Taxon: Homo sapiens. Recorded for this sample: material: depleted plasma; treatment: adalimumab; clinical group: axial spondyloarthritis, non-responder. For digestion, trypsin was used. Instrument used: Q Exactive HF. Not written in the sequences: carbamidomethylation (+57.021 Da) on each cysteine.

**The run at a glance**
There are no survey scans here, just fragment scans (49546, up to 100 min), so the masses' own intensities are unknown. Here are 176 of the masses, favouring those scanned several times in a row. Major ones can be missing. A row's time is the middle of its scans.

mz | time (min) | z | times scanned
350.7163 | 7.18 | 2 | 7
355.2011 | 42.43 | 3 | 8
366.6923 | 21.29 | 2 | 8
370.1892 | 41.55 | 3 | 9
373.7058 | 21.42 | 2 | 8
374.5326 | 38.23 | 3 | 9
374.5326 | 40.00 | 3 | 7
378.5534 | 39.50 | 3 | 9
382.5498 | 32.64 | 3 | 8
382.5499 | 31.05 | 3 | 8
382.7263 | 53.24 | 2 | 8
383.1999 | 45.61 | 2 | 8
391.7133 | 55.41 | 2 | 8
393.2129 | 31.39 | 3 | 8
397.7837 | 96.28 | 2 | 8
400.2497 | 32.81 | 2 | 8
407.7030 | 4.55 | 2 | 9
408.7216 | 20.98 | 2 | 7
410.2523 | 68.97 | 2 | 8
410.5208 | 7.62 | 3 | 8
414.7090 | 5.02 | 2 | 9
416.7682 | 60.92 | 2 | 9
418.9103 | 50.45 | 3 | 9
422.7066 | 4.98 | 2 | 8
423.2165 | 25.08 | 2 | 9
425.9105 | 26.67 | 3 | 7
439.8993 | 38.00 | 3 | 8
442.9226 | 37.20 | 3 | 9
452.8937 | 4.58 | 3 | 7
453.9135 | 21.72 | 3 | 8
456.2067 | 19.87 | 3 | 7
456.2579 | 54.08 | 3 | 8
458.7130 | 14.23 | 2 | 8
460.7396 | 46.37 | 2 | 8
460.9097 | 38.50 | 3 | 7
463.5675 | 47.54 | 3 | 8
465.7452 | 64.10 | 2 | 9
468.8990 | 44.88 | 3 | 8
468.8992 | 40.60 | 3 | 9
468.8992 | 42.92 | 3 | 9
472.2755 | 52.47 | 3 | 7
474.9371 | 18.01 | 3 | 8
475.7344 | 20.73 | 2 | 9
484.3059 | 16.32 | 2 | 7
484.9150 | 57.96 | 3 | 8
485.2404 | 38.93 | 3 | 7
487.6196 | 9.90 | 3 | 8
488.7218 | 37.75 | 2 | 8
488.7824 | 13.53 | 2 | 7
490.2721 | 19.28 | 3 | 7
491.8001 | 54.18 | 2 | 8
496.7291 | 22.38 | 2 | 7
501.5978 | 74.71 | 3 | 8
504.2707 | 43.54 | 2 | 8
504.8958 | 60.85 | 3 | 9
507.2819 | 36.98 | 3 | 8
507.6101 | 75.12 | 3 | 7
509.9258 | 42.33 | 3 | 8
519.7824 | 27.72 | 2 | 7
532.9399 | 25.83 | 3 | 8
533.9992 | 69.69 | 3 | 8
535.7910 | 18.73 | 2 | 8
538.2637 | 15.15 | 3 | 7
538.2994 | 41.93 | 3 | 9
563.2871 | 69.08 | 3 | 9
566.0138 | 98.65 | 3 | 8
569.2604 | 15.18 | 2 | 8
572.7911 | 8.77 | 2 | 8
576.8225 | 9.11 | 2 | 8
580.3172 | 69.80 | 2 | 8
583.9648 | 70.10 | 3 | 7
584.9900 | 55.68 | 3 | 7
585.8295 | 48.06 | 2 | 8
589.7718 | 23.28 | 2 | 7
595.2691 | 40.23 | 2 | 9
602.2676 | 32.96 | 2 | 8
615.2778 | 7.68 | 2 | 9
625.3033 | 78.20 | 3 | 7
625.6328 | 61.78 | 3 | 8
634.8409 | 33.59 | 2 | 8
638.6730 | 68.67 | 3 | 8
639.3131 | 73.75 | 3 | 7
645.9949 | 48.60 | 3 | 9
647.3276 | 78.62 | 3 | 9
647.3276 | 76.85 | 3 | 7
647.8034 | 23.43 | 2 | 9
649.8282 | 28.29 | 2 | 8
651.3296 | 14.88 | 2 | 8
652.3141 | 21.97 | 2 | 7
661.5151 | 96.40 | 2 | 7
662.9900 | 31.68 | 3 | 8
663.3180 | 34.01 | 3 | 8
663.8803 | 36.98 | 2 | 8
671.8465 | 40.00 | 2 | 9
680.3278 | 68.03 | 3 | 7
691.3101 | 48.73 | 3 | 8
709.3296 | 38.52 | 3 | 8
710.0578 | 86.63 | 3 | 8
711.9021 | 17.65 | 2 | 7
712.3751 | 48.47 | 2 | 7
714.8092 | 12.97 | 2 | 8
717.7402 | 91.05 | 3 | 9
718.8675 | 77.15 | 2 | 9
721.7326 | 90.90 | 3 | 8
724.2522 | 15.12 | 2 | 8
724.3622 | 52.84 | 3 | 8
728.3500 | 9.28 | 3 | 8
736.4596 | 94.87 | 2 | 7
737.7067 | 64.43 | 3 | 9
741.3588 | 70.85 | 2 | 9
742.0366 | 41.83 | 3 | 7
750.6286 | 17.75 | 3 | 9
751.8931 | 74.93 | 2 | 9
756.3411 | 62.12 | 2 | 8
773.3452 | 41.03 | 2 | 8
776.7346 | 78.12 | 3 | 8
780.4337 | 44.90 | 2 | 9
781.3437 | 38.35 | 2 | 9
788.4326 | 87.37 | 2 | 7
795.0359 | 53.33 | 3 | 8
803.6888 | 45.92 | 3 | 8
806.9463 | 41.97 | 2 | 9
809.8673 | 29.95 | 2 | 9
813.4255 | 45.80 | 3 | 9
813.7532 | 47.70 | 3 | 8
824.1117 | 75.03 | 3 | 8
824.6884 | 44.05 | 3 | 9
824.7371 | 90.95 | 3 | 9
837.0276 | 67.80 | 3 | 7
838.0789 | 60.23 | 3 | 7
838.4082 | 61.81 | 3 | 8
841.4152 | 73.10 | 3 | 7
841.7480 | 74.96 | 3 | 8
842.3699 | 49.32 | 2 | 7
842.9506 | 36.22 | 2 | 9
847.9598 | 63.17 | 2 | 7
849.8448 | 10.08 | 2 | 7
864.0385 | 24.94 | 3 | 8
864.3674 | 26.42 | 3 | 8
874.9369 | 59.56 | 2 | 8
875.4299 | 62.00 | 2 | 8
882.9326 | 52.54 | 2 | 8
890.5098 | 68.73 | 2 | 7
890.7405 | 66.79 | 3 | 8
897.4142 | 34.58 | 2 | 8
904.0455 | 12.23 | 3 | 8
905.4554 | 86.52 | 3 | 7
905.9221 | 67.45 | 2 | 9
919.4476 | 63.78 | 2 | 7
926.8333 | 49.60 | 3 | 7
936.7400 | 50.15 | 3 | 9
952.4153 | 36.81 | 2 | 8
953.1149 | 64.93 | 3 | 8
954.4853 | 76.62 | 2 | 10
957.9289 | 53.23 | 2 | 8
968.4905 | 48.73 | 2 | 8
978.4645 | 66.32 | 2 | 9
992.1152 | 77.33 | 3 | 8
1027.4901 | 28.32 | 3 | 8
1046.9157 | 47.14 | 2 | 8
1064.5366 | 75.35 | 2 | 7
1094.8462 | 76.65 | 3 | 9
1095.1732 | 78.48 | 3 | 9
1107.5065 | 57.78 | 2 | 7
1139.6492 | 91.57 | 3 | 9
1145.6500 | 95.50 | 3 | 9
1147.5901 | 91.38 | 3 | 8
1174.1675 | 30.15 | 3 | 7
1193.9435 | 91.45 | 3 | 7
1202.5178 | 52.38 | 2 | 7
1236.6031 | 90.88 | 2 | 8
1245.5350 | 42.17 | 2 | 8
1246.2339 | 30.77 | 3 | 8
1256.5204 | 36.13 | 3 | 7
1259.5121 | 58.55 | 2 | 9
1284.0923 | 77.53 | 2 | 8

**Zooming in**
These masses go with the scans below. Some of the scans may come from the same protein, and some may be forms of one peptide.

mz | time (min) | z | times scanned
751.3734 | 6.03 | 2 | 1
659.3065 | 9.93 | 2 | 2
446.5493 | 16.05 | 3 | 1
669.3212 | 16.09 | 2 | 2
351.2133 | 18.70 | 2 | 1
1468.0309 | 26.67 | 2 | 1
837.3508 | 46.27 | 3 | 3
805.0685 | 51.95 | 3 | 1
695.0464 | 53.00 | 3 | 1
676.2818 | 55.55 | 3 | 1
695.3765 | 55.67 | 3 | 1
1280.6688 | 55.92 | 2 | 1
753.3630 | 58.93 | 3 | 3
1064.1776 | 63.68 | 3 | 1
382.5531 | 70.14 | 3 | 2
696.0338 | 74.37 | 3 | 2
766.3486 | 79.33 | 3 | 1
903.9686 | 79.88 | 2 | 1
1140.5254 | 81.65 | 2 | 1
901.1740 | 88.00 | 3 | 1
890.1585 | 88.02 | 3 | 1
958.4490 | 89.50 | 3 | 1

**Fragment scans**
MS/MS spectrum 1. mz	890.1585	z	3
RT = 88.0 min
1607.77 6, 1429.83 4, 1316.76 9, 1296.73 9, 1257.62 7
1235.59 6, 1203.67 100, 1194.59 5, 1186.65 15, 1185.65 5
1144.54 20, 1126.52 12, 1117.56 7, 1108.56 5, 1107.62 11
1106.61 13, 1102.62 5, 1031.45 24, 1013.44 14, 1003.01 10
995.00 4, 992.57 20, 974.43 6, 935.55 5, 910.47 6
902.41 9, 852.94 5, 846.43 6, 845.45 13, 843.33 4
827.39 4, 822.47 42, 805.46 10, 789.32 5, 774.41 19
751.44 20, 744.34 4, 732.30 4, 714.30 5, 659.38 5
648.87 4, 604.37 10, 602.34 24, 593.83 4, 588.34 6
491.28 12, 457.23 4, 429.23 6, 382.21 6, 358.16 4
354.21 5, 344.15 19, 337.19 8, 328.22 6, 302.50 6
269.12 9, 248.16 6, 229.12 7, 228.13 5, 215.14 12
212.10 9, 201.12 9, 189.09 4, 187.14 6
Fragment annotation: -
Peptide candidates: unidentified

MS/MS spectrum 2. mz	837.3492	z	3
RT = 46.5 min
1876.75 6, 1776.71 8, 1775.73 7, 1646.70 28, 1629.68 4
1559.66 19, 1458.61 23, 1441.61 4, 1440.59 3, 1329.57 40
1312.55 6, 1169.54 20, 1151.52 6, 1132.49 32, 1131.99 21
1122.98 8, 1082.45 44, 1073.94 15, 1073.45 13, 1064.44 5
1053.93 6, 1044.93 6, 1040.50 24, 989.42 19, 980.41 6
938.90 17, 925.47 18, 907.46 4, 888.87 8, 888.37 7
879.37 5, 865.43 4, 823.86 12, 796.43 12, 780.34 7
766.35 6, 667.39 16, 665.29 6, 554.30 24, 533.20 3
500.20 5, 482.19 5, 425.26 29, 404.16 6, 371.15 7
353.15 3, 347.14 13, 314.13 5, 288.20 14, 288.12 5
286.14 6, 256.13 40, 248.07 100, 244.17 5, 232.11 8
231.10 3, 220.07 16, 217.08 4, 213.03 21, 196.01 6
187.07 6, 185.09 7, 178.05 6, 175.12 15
Fragment annotation:
175.12  y1
187.07  GE internal
217.08  ES internal
220.07  a2
231.10  ET internal
248.07  b2
286.14  VGE internal
288.12  GET internal
288.20  y2
347.14  b3
404.16  b4
425.26  y3
533.20  b5
554.30  y4
665.29  y10(2+)
667.39  y5
780.34  y12(2+)
796.43  y6
823.86  y13(2+)
879.37  y14-H2O(2+)
888.37  y14(2+)
888.87  y14(2+)+i
907.46  y7-H2O
925.47  y7
938.90  y15(2+)
980.41  y16-H2O(2+)
989.42  y16(2+)
1040.50  y8
1044.93  y17-H2O(2+)
1053.93  y17(2+)
1073.45  y18-H2O(2+)
1073.94  y18-NH3(2+)
1082.45  y18(2+)
1122.98  y19-H2O(2+)
1131.99  y19(2+)
1132.49  y19(2+)+i
1169.54  y9
1312.55  y10-NH3
1329.57  y10
1440.59  y11-H2O
1458.61  y11
1559.66  y12
1629.68  y13-NH3
1646.70  y13
1775.73  y14
Peptide candidates:
  SCVGETTESTQ[+0.9840]CEDEELEHLR, probability 99%
Source protein: Complement component C7 (C7, P10643)

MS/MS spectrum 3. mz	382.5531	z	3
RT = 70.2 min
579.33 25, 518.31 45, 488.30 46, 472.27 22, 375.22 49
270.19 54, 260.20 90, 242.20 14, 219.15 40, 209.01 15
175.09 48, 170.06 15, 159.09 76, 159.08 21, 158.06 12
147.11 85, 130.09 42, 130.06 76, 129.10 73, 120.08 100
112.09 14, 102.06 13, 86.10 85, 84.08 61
Fragment annotation:
84.08  imm(K-NH3)
86.10  imm(L/I)
129.10  y1-H2O
130.09  y1-NH3
147.11  y1
260.20  y2
375.22  y3
488.30  y4
Peptide candidates:
  TTNLDIIDLK, probability 90%
Source protein: MAM domain-containing glycosylphosphatidylinositol anchor protein 2 (MDGA2, Q7Z553)

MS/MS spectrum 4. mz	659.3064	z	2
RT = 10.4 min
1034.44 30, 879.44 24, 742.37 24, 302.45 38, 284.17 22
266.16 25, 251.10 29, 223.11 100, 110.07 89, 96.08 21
Fragment annotation:
110.07  imm(H)
223.11  a2
251.10  b2
266.16  y2-H2O
742.37  y6
879.44  y7
1034.44  b9
Peptide candidates:
  SYTSHTN[+0.9840]EIHK, probability 85%
  anything else, probability 15%
Source protein: Complement component C7 (C7, P10643)

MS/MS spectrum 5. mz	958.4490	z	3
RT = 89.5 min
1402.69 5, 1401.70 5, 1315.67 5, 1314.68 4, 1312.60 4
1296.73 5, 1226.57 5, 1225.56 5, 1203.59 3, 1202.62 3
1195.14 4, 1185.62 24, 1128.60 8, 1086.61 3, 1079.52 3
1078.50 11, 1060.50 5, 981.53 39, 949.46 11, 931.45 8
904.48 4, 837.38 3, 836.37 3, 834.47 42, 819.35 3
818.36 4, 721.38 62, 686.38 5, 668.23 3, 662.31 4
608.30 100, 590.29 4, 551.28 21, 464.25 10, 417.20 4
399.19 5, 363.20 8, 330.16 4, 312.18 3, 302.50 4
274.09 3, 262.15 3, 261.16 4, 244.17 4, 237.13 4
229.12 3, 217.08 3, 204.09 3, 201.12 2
Fragment annotation:
201.12  LS internal
217.08  b2
229.12  DL internal
261.16  FL internal
262.15  y2
330.16  b3
363.20  y3
399.19  b4-H2O
417.20  b4
464.25  y4
551.28  y5
590.29  y6-H2O
608.30  y6
721.38  y7
818.36  b8-H2O
819.35  b8-NH3
834.47  y8
836.37  b8
837.38  b8+i
931.45  b9-H2O
949.46  b9
981.53  y9
1060.50  b10-H2O
1078.50  b10
1128.60  y10
1185.62  y11
1225.56  b11
1226.57  b11+i
1312.60  b12
1314.68  y12
1315.67  y12+i
1401.70  y13
Peptide candidates:
  TDLSFGSQIEFSCSEGFFLIGSTTSR, probability 99%
Source protein: C4b-binding protein alpha chain (C4BPA, P04003)

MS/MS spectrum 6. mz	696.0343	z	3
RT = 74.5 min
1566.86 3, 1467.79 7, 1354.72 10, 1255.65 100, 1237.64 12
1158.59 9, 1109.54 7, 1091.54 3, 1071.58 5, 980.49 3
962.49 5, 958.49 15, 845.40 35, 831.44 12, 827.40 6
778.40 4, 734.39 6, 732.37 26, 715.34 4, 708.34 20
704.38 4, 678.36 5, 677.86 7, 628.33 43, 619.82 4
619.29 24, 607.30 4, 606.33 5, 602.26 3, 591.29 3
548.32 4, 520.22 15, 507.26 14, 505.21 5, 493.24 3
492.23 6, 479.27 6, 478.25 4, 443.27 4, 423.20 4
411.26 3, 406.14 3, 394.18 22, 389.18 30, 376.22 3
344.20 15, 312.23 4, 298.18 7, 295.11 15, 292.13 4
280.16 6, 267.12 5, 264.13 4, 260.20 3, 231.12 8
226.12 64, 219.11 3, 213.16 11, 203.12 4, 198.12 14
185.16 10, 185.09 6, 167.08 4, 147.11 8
Fragment annotation: -
Peptide candidates: no peptide assigned

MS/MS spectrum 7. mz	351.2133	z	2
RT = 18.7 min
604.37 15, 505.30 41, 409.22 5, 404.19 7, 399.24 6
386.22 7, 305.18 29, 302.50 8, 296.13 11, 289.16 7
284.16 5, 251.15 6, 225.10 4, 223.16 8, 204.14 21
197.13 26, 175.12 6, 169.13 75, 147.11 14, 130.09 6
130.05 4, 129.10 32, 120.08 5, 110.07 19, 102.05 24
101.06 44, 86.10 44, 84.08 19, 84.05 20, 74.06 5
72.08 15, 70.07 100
Fragment annotation:
70.07  imm(P)
72.08  imm(V)
74.06  imm(T)
84.08  imm(K-NH3)
86.10  imm(L/I)
129.10  y1-H2O
130.09  y1-NH3
147.11  y1
169.13  a2
197.13  b2
204.14  y2
284.16  b3
305.18  y3
505.30  y5
604.37  y6
Peptide candidates:
  PVSLTGK, probability 99%
Source protein: Alpha-2-antiplasmin (SERPINF2, P08697)

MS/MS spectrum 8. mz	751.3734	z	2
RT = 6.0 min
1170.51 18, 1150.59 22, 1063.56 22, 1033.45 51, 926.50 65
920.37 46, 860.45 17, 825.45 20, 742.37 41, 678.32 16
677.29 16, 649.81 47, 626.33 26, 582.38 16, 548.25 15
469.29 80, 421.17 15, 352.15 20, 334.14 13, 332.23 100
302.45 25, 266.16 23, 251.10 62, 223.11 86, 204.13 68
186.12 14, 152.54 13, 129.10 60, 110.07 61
Relative to scan 4, this peptide measures about 184.13 Da heavier. Recurring here: scan 4's b2. Moved by the same mass: that scan's y6 to 926.50 (y8 here), y7 to 1063.56 (y9 here).
Fragment annotation:
110.07  imm(H)
129.10  y1-H2O
186.12  y2-H2O
204.13  y2
223.11  a2
251.10  b2
266.16  HK internal
332.23  y3
334.14  b3-H2O
352.15  b3
421.17  b4-H2O
469.29  y4
582.38  y5
626.33  y11(2+)
649.81  b11(2+)
677.29  b6
678.32  b12(2+)
742.37  prec-H2O(2+)
825.45  y7
920.37  b8
926.50  y8
1033.45  b9
1063.56  y9
1150.59  y10
1170.51  b10
Peptide candidates:
  SYTSHTNEIHKGK, probability 99%
Source protein: Complement component C7 (C7, P10643)

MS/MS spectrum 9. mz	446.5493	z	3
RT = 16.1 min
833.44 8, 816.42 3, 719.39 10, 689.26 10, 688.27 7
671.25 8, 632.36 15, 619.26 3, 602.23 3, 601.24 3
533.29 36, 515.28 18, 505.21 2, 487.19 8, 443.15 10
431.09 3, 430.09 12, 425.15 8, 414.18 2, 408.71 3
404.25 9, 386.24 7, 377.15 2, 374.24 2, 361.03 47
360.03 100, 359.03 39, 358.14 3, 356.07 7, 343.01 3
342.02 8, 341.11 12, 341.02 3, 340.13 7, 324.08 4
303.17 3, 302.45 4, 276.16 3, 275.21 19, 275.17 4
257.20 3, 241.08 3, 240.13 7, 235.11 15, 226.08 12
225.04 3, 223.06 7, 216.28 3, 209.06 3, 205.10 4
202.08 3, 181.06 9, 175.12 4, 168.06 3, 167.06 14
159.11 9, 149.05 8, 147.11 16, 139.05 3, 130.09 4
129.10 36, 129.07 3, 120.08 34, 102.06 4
Fragment annotation:
102.06  imm(E)
120.08  imm(F)
129.10  y1-H2O
130.09  y1-NH3
147.11  y1
226.08  b2-NH3
257.20  y2-H2O
275.21  y2
340.13  b3-H2O
341.11  b3-NH3
358.14  b3
377.15  NDF internal
386.24  y3-H2O
404.25  y3
408.71  y7-NH3(2+)
487.19  b4-H2O
505.21  b4
515.28  y4-H2O
533.29  y4
601.24  b5-H2O
632.36  y5
688.27  b6-H2O
689.26  b6-NH3
719.39  y6
833.44  y7
Peptide candidates:
  QNDFNSVEEKK, probability 99%
Source protein: Complement component C7 (C7, P10643)

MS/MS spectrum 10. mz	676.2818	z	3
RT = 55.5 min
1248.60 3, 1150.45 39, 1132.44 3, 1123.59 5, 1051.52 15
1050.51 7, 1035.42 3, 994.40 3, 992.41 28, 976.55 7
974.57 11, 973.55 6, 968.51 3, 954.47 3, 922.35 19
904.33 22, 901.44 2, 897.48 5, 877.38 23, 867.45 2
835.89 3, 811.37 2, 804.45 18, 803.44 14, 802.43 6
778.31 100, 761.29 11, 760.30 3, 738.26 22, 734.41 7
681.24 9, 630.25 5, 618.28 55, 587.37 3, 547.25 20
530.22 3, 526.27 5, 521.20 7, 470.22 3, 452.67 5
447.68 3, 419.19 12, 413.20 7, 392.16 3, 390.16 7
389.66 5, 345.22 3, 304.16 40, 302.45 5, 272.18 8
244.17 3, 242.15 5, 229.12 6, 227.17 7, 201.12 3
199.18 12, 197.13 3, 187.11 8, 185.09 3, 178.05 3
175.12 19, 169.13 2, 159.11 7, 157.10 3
Fragment annotation:
157.10  PS-CO internal
175.12  y1
185.09  PS internal
201.12  SL internal
229.12  LD internal
304.16  y2
389.66  y6(2+)
390.16  PYE internal
392.16  b3
413.20  PSLD internal
419.19  y3
521.20  b4
530.22  y4-NH3
547.25  y4
618.28  y5
681.24  b5
738.26  b6
760.30  y6-H2O
761.29  y6-NH3
778.31  y6
877.38  y7
904.33  b8-H2O
922.35  b8
992.41  y8
1035.42  b9
1132.44  b10-H2O
1150.45  b10
Peptide candidates:
  MPYECGPSLDVCAQDER, probability 99%
Source protein: Complement component C7 (C7, P10643)

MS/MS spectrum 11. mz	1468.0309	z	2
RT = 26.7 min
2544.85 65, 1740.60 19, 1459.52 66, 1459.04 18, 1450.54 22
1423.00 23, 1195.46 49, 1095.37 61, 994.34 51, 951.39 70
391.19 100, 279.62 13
Fragment annotation:
391.19  y3
951.39  y7
994.34  y16(2+)
1095.37  y18(2+)
1195.46  y9
1450.54  y12-H2O
1459.52  prec-NH3(2+)
1740.60  b16
2544.85  b22
Peptide candidates:
  SLVCNGDSDCDEDSADEDRCEDSER, probability 60%
  anything else, probability 40%
Source protein: Complement component C7 (C7, P10643), if the peptide is right

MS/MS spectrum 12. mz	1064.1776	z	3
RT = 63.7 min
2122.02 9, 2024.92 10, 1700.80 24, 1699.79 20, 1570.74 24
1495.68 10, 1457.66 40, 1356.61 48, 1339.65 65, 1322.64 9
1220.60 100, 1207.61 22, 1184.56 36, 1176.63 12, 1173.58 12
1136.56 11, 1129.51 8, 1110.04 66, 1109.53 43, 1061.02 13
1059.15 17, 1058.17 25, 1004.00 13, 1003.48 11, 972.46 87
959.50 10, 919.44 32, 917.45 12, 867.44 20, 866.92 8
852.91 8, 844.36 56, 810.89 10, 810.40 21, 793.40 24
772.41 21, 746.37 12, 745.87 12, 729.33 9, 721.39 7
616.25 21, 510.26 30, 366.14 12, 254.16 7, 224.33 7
Fragment annotation:
254.16  b2
616.25  b5
721.39  y6
729.33  b6
745.87  b13(2+)
746.37  b13(2+)+i
810.40  b14(2+)
844.36  b7
866.92  b15(2+)
917.45  b16(2+)
972.46  b8
1003.48  b18(2+)
1004.00  y18-NH3(2+)
1058.17  prec-NH3(3+)
1061.02  y19(2+)
1109.53  y20(2+)
1110.04  y20(2+)+i
1173.58  y21(2+)
1184.56  y10
1356.61  y12
1457.66  y13
1570.74  y14
1699.79  y15
1700.80  y15+i
Peptide candidates:
  RPSCDIDKPPPNIELTGN[+0.9840]GYNELTGQFR with an M+1 precursor, probability 90%
Source protein: Complement component C7 (C7, P10643)

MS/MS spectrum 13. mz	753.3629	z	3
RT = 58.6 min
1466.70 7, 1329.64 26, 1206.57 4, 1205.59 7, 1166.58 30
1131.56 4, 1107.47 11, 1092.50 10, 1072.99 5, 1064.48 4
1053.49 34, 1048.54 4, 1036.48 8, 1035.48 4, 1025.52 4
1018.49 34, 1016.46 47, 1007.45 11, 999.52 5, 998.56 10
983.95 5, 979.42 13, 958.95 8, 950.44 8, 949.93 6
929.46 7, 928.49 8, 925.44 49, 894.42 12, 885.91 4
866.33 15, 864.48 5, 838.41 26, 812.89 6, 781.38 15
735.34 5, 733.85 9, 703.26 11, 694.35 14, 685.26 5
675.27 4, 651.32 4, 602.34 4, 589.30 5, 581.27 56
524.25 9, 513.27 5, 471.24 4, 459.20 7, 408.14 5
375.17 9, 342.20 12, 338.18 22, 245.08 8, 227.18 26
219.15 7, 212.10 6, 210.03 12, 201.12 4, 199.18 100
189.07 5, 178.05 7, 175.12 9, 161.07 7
Fragment annotation:
175.12  y1
199.18  a2
201.12  SL internal
227.18  b2
245.08  DQ[+0.9840] internal
338.18  y2
342.20  b3
408.14  DQ[+0.9840]Y internal
459.20  YGTH internal
524.25  y4
581.27  y5
694.35  y6
733.85  y13(2+)
781.38  y7
812.89  y15(2+)
838.41  y8
885.91  y16-NH3(2+)
894.42  y16(2+)
925.44  y9
949.93  y17-H2O(2+)
950.44  y17-H2O(2+)+i
958.95  y17(2+)
1007.45  y18-H2O(2+)
1016.46  y18(2+)
1035.48  y10-H2O
1053.49  y10
1064.48  y19-NH3(2+)
1072.99  y19(2+)
1092.50  b9
1166.58  y11
1205.59  b10
1329.64  y12
1466.70  y13
Peptide candidates:
  LIDQ[+0.9840]YGTHYLQSGSLGGEYR, probability 99%
Source protein: Complement component C7 (C7, P10643)

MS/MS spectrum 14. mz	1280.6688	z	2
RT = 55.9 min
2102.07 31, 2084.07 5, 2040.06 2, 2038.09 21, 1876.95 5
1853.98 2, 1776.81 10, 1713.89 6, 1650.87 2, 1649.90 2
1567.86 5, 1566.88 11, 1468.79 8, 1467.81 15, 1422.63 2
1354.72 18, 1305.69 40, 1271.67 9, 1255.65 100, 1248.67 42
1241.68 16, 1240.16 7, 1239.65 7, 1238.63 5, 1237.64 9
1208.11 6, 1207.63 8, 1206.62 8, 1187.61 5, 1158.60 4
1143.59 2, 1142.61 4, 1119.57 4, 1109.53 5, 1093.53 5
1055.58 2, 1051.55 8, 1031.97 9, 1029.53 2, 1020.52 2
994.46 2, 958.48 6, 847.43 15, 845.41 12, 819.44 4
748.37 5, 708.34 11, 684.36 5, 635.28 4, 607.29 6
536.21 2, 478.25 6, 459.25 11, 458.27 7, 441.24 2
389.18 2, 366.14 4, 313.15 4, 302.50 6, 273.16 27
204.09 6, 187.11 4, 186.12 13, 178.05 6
Fragment annotation: -
Peptide candidates: no confident match

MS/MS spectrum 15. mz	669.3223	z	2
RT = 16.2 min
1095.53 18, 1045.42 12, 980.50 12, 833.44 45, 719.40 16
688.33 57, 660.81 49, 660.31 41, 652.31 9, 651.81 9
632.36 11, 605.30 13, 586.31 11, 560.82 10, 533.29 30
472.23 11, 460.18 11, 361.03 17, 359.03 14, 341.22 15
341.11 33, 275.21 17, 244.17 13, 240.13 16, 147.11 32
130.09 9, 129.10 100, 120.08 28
The same neutral mass as scan 9, in a different charge state and at about the same time. The peaks in common include scan 9's y1, y2, y4, y5, y6 and y7.
Fragment annotation:
120.08  imm(F)
129.10  y1-H2O
130.09  y1-NH3
147.11  y1
275.21  y2
341.11  b3-NH3
533.29  y4
605.30  y10(2+)
632.36  y5
660.31  prec-H2O(2+)
660.81  prec-NH3(2+)
719.40  y6
833.44  y7
980.50  y8
1045.42  b9-H2O
1095.53  y9
Peptide candidates:
  QNDFNSVEEKK, probability 99%
Source protein: Complement component C7 (C7, P10643)

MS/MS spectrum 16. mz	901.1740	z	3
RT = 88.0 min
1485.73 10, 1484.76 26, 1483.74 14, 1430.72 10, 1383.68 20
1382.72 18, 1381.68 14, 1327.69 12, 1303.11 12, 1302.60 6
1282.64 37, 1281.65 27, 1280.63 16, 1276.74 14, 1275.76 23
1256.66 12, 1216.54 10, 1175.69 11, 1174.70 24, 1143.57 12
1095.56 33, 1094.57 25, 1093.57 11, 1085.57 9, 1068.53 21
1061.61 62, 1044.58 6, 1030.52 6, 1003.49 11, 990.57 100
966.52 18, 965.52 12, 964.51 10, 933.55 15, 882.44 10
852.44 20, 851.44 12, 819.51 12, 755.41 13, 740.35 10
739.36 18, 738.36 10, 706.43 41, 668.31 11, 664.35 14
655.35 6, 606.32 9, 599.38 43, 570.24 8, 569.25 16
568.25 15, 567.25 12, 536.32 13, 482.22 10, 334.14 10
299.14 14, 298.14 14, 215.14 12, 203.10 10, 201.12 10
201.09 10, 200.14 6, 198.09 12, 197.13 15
Fragment annotation:
200.14  b2
536.32  y4
655.35  b13-H2O(2+)
664.35  b13(2+)
706.43  y6
755.41  b15-H2O(2+)
819.51  y7
933.55  y8
990.57  y9
1044.58  y10-NH3
1061.61  y10
1143.57  b11
1174.70  y11
1256.66  b12
1275.76  y12
1327.69  b13
Peptide candidates:
  AKSPPTM[+15.9949]VDSLLAVTLAGNLGLTFLR, probability 90%
Source protein: N-acetylmuramoyl-L-alanine amidase (PGLYRP2, Q96PD5)

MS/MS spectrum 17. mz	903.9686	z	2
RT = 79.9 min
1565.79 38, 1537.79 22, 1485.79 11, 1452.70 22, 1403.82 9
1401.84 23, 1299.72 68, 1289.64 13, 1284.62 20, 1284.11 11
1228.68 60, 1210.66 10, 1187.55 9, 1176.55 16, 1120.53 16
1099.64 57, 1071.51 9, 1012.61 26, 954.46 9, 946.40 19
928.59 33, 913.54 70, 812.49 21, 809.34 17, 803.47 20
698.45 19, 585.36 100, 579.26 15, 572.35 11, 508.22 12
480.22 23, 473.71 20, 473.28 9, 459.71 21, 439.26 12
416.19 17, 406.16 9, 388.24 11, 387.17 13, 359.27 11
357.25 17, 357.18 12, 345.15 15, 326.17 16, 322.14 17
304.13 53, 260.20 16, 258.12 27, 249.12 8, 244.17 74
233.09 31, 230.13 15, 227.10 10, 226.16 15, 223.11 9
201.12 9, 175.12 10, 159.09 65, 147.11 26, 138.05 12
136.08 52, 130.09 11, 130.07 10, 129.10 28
Fragment annotation:
129.10  y1-H2O
130.09  y1-NH3
136.08  imm(Y)
147.11  y1
159.09  imm(W)
201.12  VT internal
223.11  a2
227.10  PQ[+0.9840] internal
230.13  AW-CO internal
233.09  b2-H2O
258.12  AW internal
260.20  y2
304.13  b3-H2O
322.14  b3
326.17  PQ[+0.9840]V internal
345.15  SAW internal
359.27  y3
387.17  WAE internal
416.19  SAWA internal
439.26  LPQ[+0.9840]V internal
480.22  a4
508.22  b4
579.26  b5
585.36  y5
698.45  y6
812.49  y7
913.54  y8
1012.61  y9
1099.64  y10
1228.68  y11
1299.72  y12
1485.79  y13
Peptide candidates:
  YSAWAESVTNLPQ[+0.9840]VIK, probability 98%
Source protein: Complement component C7 (C7, P10643)

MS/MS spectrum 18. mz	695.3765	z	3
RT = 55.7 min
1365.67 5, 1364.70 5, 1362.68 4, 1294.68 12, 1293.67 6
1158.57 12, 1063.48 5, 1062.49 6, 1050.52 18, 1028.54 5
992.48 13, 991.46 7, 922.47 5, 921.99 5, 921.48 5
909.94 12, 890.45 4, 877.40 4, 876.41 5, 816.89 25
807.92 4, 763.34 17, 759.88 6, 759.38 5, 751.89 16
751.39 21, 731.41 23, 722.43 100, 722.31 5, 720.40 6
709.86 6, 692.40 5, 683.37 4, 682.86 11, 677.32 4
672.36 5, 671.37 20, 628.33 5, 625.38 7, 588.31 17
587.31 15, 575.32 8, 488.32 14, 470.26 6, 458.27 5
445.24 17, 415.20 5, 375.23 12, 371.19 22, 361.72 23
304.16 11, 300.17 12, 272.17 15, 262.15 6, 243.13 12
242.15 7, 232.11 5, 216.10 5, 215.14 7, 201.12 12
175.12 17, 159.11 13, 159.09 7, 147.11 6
Fragment annotation:
175.12  y1
201.12  LS internal
215.14  a2
216.10  AGS internal
243.13  b2
262.15  y2
361.72  y6(2+)
371.19  b3
375.23  y3
470.26  b4
488.32  y4
575.32  y10(2+)
625.38  y5
682.86  y13(2+)
692.40  a6
720.40  b6
722.43  y6
751.39  y14(2+)
807.92  y15(2+)
1293.67  y12
1362.68  b13
1364.70  y13
Peptide candidates:
  LQ[+0.9840]QVLHAGSGPCLPHLLSR, probability 50%
  LQQ[+0.9840]VLHAGSGPCLPHLLSR, probability 50%
The fragments leave the site open.
Source protein: Alpha-2-antiplasmin (SERPINF2, P08697)

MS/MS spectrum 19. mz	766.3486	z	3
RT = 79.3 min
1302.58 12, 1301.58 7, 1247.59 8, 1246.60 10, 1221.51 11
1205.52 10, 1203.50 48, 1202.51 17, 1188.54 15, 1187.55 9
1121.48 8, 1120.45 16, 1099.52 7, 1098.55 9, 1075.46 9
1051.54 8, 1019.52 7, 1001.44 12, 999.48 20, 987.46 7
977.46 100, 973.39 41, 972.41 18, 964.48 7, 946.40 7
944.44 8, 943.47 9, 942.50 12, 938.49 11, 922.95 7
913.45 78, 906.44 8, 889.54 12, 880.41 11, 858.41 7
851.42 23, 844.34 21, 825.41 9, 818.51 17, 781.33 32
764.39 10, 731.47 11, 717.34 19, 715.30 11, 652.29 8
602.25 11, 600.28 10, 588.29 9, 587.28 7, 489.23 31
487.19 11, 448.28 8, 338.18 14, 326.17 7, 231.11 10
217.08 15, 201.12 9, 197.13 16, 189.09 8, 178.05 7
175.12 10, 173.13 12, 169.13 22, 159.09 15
Fragment annotation:
175.12  y1
326.17  PVE internal
487.19  b4
489.23  y8(2+)
600.28  b5
602.25  b10-H2O(2+)
652.29  y5
715.30  b6
717.34  y6-CH4SO
781.33  y6
844.34  b7
880.41  y7
913.45  y8-CH4SO
973.39  b8
977.46  y8
1120.45  b9
1203.50  b10-H2O
1221.51  b10
1302.58  b11-H2O
Peptide candidates:
  DSFHLDEQ[+0.9840]FTVPVEMM[+15.9949]QAR, probability 50%
  DSFHLDEQ[+0.9840]FTVPVEM[+15.9949]MQAR, probability 35%
  DSFHLDEQFTVPVEM[+15.9949]MQAR with an M+1 precursor, probability 15%
Source protein: Alpha-2-antiplasmin (SERPINF2, P08697)

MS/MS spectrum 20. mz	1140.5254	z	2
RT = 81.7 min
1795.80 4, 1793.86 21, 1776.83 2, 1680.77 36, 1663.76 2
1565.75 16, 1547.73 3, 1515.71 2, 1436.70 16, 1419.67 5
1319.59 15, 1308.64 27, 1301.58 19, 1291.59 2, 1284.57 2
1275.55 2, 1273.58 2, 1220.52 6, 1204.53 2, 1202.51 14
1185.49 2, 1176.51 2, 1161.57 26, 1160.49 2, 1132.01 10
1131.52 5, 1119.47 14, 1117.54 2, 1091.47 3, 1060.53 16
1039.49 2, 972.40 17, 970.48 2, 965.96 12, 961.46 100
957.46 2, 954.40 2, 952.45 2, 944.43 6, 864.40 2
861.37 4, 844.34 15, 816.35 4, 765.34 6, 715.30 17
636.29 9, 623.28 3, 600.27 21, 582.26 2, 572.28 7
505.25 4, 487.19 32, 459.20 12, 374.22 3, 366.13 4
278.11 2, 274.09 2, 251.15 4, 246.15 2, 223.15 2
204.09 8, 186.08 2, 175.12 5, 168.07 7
Fragment annotation:
175.12  y1
223.15  HL-CO internal
246.15  y2
251.15  HL internal
374.22  y3
459.20  a4
487.19  b4
505.25  y4
572.28  y10-H2O(2+)
582.26  b5-H2O
600.27  b5
636.29  y5
715.30  b6
765.34  y6
816.35  a7
844.34  b7
864.40  y7
944.43  y8-NH3
954.40  b8-H2O
957.46  y16-NH3(2+)
961.46  y8
965.96  y16(2+)
972.40  b8
1039.49  y17(2+)
1060.53  y9
1091.47  a9
1119.47  b9
1131.52  prec-H2O(2+)
1132.01  prec-NH3(2+)
1161.57  y10
1202.51  b10-H2O
1220.52  b10
1291.59  a11
1301.58  b11-H2O
1308.64  y11
1319.59  b11
1419.67  y12-NH3
1436.70  y12
1515.71  b13
1547.73  y13-H2O
1565.75  y13
1680.77  y14
1776.83  y15-NH3
1793.86  y15
Peptide candidates:
  DSFHLDEQFTVPVEMMQAR, probability 99%
Source protein: Alpha-2-antiplasmin (SERPINF2, P08697)

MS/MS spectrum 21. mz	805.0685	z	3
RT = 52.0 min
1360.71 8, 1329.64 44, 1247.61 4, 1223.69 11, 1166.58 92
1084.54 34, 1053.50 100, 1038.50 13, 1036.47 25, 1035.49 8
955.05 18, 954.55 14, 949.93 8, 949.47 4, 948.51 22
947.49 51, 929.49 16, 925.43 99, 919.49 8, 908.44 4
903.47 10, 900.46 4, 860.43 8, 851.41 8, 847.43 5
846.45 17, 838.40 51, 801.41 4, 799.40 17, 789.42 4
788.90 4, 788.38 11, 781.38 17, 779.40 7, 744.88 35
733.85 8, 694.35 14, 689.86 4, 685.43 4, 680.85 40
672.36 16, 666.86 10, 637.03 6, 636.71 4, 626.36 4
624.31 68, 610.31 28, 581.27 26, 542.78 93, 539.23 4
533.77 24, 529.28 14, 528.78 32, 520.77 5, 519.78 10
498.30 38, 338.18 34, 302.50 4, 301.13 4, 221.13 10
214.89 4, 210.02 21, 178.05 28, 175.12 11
Relative to scan 13, the neutral mass is about 155.12 Da heavier. Shared peaks include scan 13's y6, y7, y8, y9, y10, y11, y12 and y13(2+). Shifted by that mass: scan 13's b9 to 1247.61 (b10 here), b10 to 1360.71 (b11 here).
Fragment annotation:
175.12  y1
301.13  HY internal
338.18  y2
498.30  b4
533.77  b9-H2O(2+)
542.78  b9(2+)
581.27  y5
624.31  b10(2+)
626.36  b5
680.85  b11(2+)
694.35  y6
733.85  y13(2+)
744.88  b12(2+)
779.40  b13-H2O(2+)
781.38  y7
789.42  b6
799.40  prec-NH3(3+)
838.40  y8
846.45  b7
851.41  b15-H2O(2+)
860.43  b15(2+)
919.49  a8
925.43  y9
929.49  b8-H2O
947.49  b8
949.93  y17-NH3(2+)
1035.49  y10-H2O
1036.47  y10-NH3
1038.50  b19(2+)
1053.50  y10
1084.54  b9
1166.58  y11
1247.61  b10
1329.64  y12
1360.71  b11
Peptide candidates:
  RLIDQYGTHYLQSGSLGGEYR, probability 99%
Source protein: Complement component C7 (C7, P10643)

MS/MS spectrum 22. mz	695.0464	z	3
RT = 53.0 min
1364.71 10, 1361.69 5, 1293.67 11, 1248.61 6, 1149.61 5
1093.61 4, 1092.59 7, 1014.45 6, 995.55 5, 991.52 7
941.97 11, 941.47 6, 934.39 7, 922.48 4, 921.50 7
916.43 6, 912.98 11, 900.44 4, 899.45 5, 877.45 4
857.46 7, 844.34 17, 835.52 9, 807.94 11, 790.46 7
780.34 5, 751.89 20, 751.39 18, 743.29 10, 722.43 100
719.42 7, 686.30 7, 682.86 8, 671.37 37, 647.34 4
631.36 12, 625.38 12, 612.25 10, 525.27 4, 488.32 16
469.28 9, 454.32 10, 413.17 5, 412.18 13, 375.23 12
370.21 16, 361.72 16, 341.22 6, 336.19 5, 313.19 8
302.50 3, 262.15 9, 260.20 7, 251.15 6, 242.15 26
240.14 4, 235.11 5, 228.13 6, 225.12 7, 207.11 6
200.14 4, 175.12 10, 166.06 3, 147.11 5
Fragment annotation:
175.12  y1
200.14  QV-CO internal
225.12  b2-NH3
228.13  QV internal
242.15  b2
251.15  LH internal
262.15  y2
313.19  y5(2+)
361.72  y6(2+)
370.21  b3
375.23  y3
469.28  b4
488.32  y4
625.38  y5
647.34  y12(2+)
682.86  y13(2+)
719.42  b6
722.43  y6
751.39  y14(2+)
751.89  y14(2+)+i
790.46  b7
807.94  y15(2+)
835.52  y7
857.46  y16(2+)
912.98  y17-NH3(2+)
921.50  y17(2+)
991.52  b10
995.55  y8
1092.59  y9
1149.61  y10
1248.61  b12
1293.67  y12
1361.69  b13
1364.71  y13
Peptide candidates:
  LQQVLHAGSGPCLPHLLSR, probability 99%
Source protein: Alpha-2-antiplasmin (SERPINF2, P08697)

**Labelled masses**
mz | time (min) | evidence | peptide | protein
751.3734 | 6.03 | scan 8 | SYTSHTNEIHKGK | C7
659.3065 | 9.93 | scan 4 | SYTSHTN[+0.9840]EIHK | C7
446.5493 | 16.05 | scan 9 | QNDFNSVEEKK | C7
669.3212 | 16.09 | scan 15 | QNDFNSVEEKK | C7
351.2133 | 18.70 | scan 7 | PVSLTGK | SERPINF2
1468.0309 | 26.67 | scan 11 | SLVCNGDSDCDEDSADEDRCEDSER (uncertain) | C7, if the peptide is right
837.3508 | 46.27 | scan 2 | SCVGETTESTQ[+0.9840]CEDEELEHLR | C7
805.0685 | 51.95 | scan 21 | RLIDQYGTHYLQSGSLGGEYR | C7
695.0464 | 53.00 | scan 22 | LQQVLHAGSGPCLPHLLSR | SERPINF2
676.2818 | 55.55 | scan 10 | MPYECGPSLDVCAQDER | C7
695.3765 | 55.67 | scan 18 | LQ[+0.9840]QVLHAGSGPCLPHLLSR (site uncertain) | SERPINF2
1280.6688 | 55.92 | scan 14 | unlabelled | -
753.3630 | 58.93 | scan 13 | LIDQ[+0.9840]YGTHYLQSGSLGGEYR | C7
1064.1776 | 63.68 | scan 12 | RPSCDIDKPPPNIELTGN[+0.9840]GYNELTGQFR with an M+1 precursor | C7
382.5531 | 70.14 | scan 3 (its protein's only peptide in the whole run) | TTNLDIIDLK | MDGA2 (rests on one peptide)
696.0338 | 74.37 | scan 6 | unlabelled | -
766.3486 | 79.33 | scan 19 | DSFHLDEQ[+0.9840]FTVPVEMM[+15.9949]QAR (modification uncertain) | SERPINF2
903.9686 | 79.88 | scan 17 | YSAWAESVTNLPQ[+0.9840]VIK | C7
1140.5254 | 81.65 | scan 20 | DSFHLDEQFTVPVEMMQAR | SERPINF2
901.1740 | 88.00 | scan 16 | AKSPPTM[+15.9949]VDSLLAVTLAGNLGLTFLR | PGLYRP2
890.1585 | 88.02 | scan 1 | unlabelled | -
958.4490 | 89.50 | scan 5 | TDLSFGSQIEFSCSEGFFLIGSTTSR | C4BPA

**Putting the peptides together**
- Scans 2, 4, 8, 9, 10, 12, 13, 15, 17 and 21: 9 peptides of Complement component C7 (C7, P10643). These scans cover residues 125-152, 234-246, 294-314, 326-336, 403-418, 534-554 and 717-733 of its 843 residues. Scan 11 may belong here too.
- Scans 7, 18, 19, 20 and 22: 3 peptides of Alpha-2-antiplasmin (SERPINF2, P08697). These scans cover residues 132-150, 190-196 and 253-271 of its 491 residues.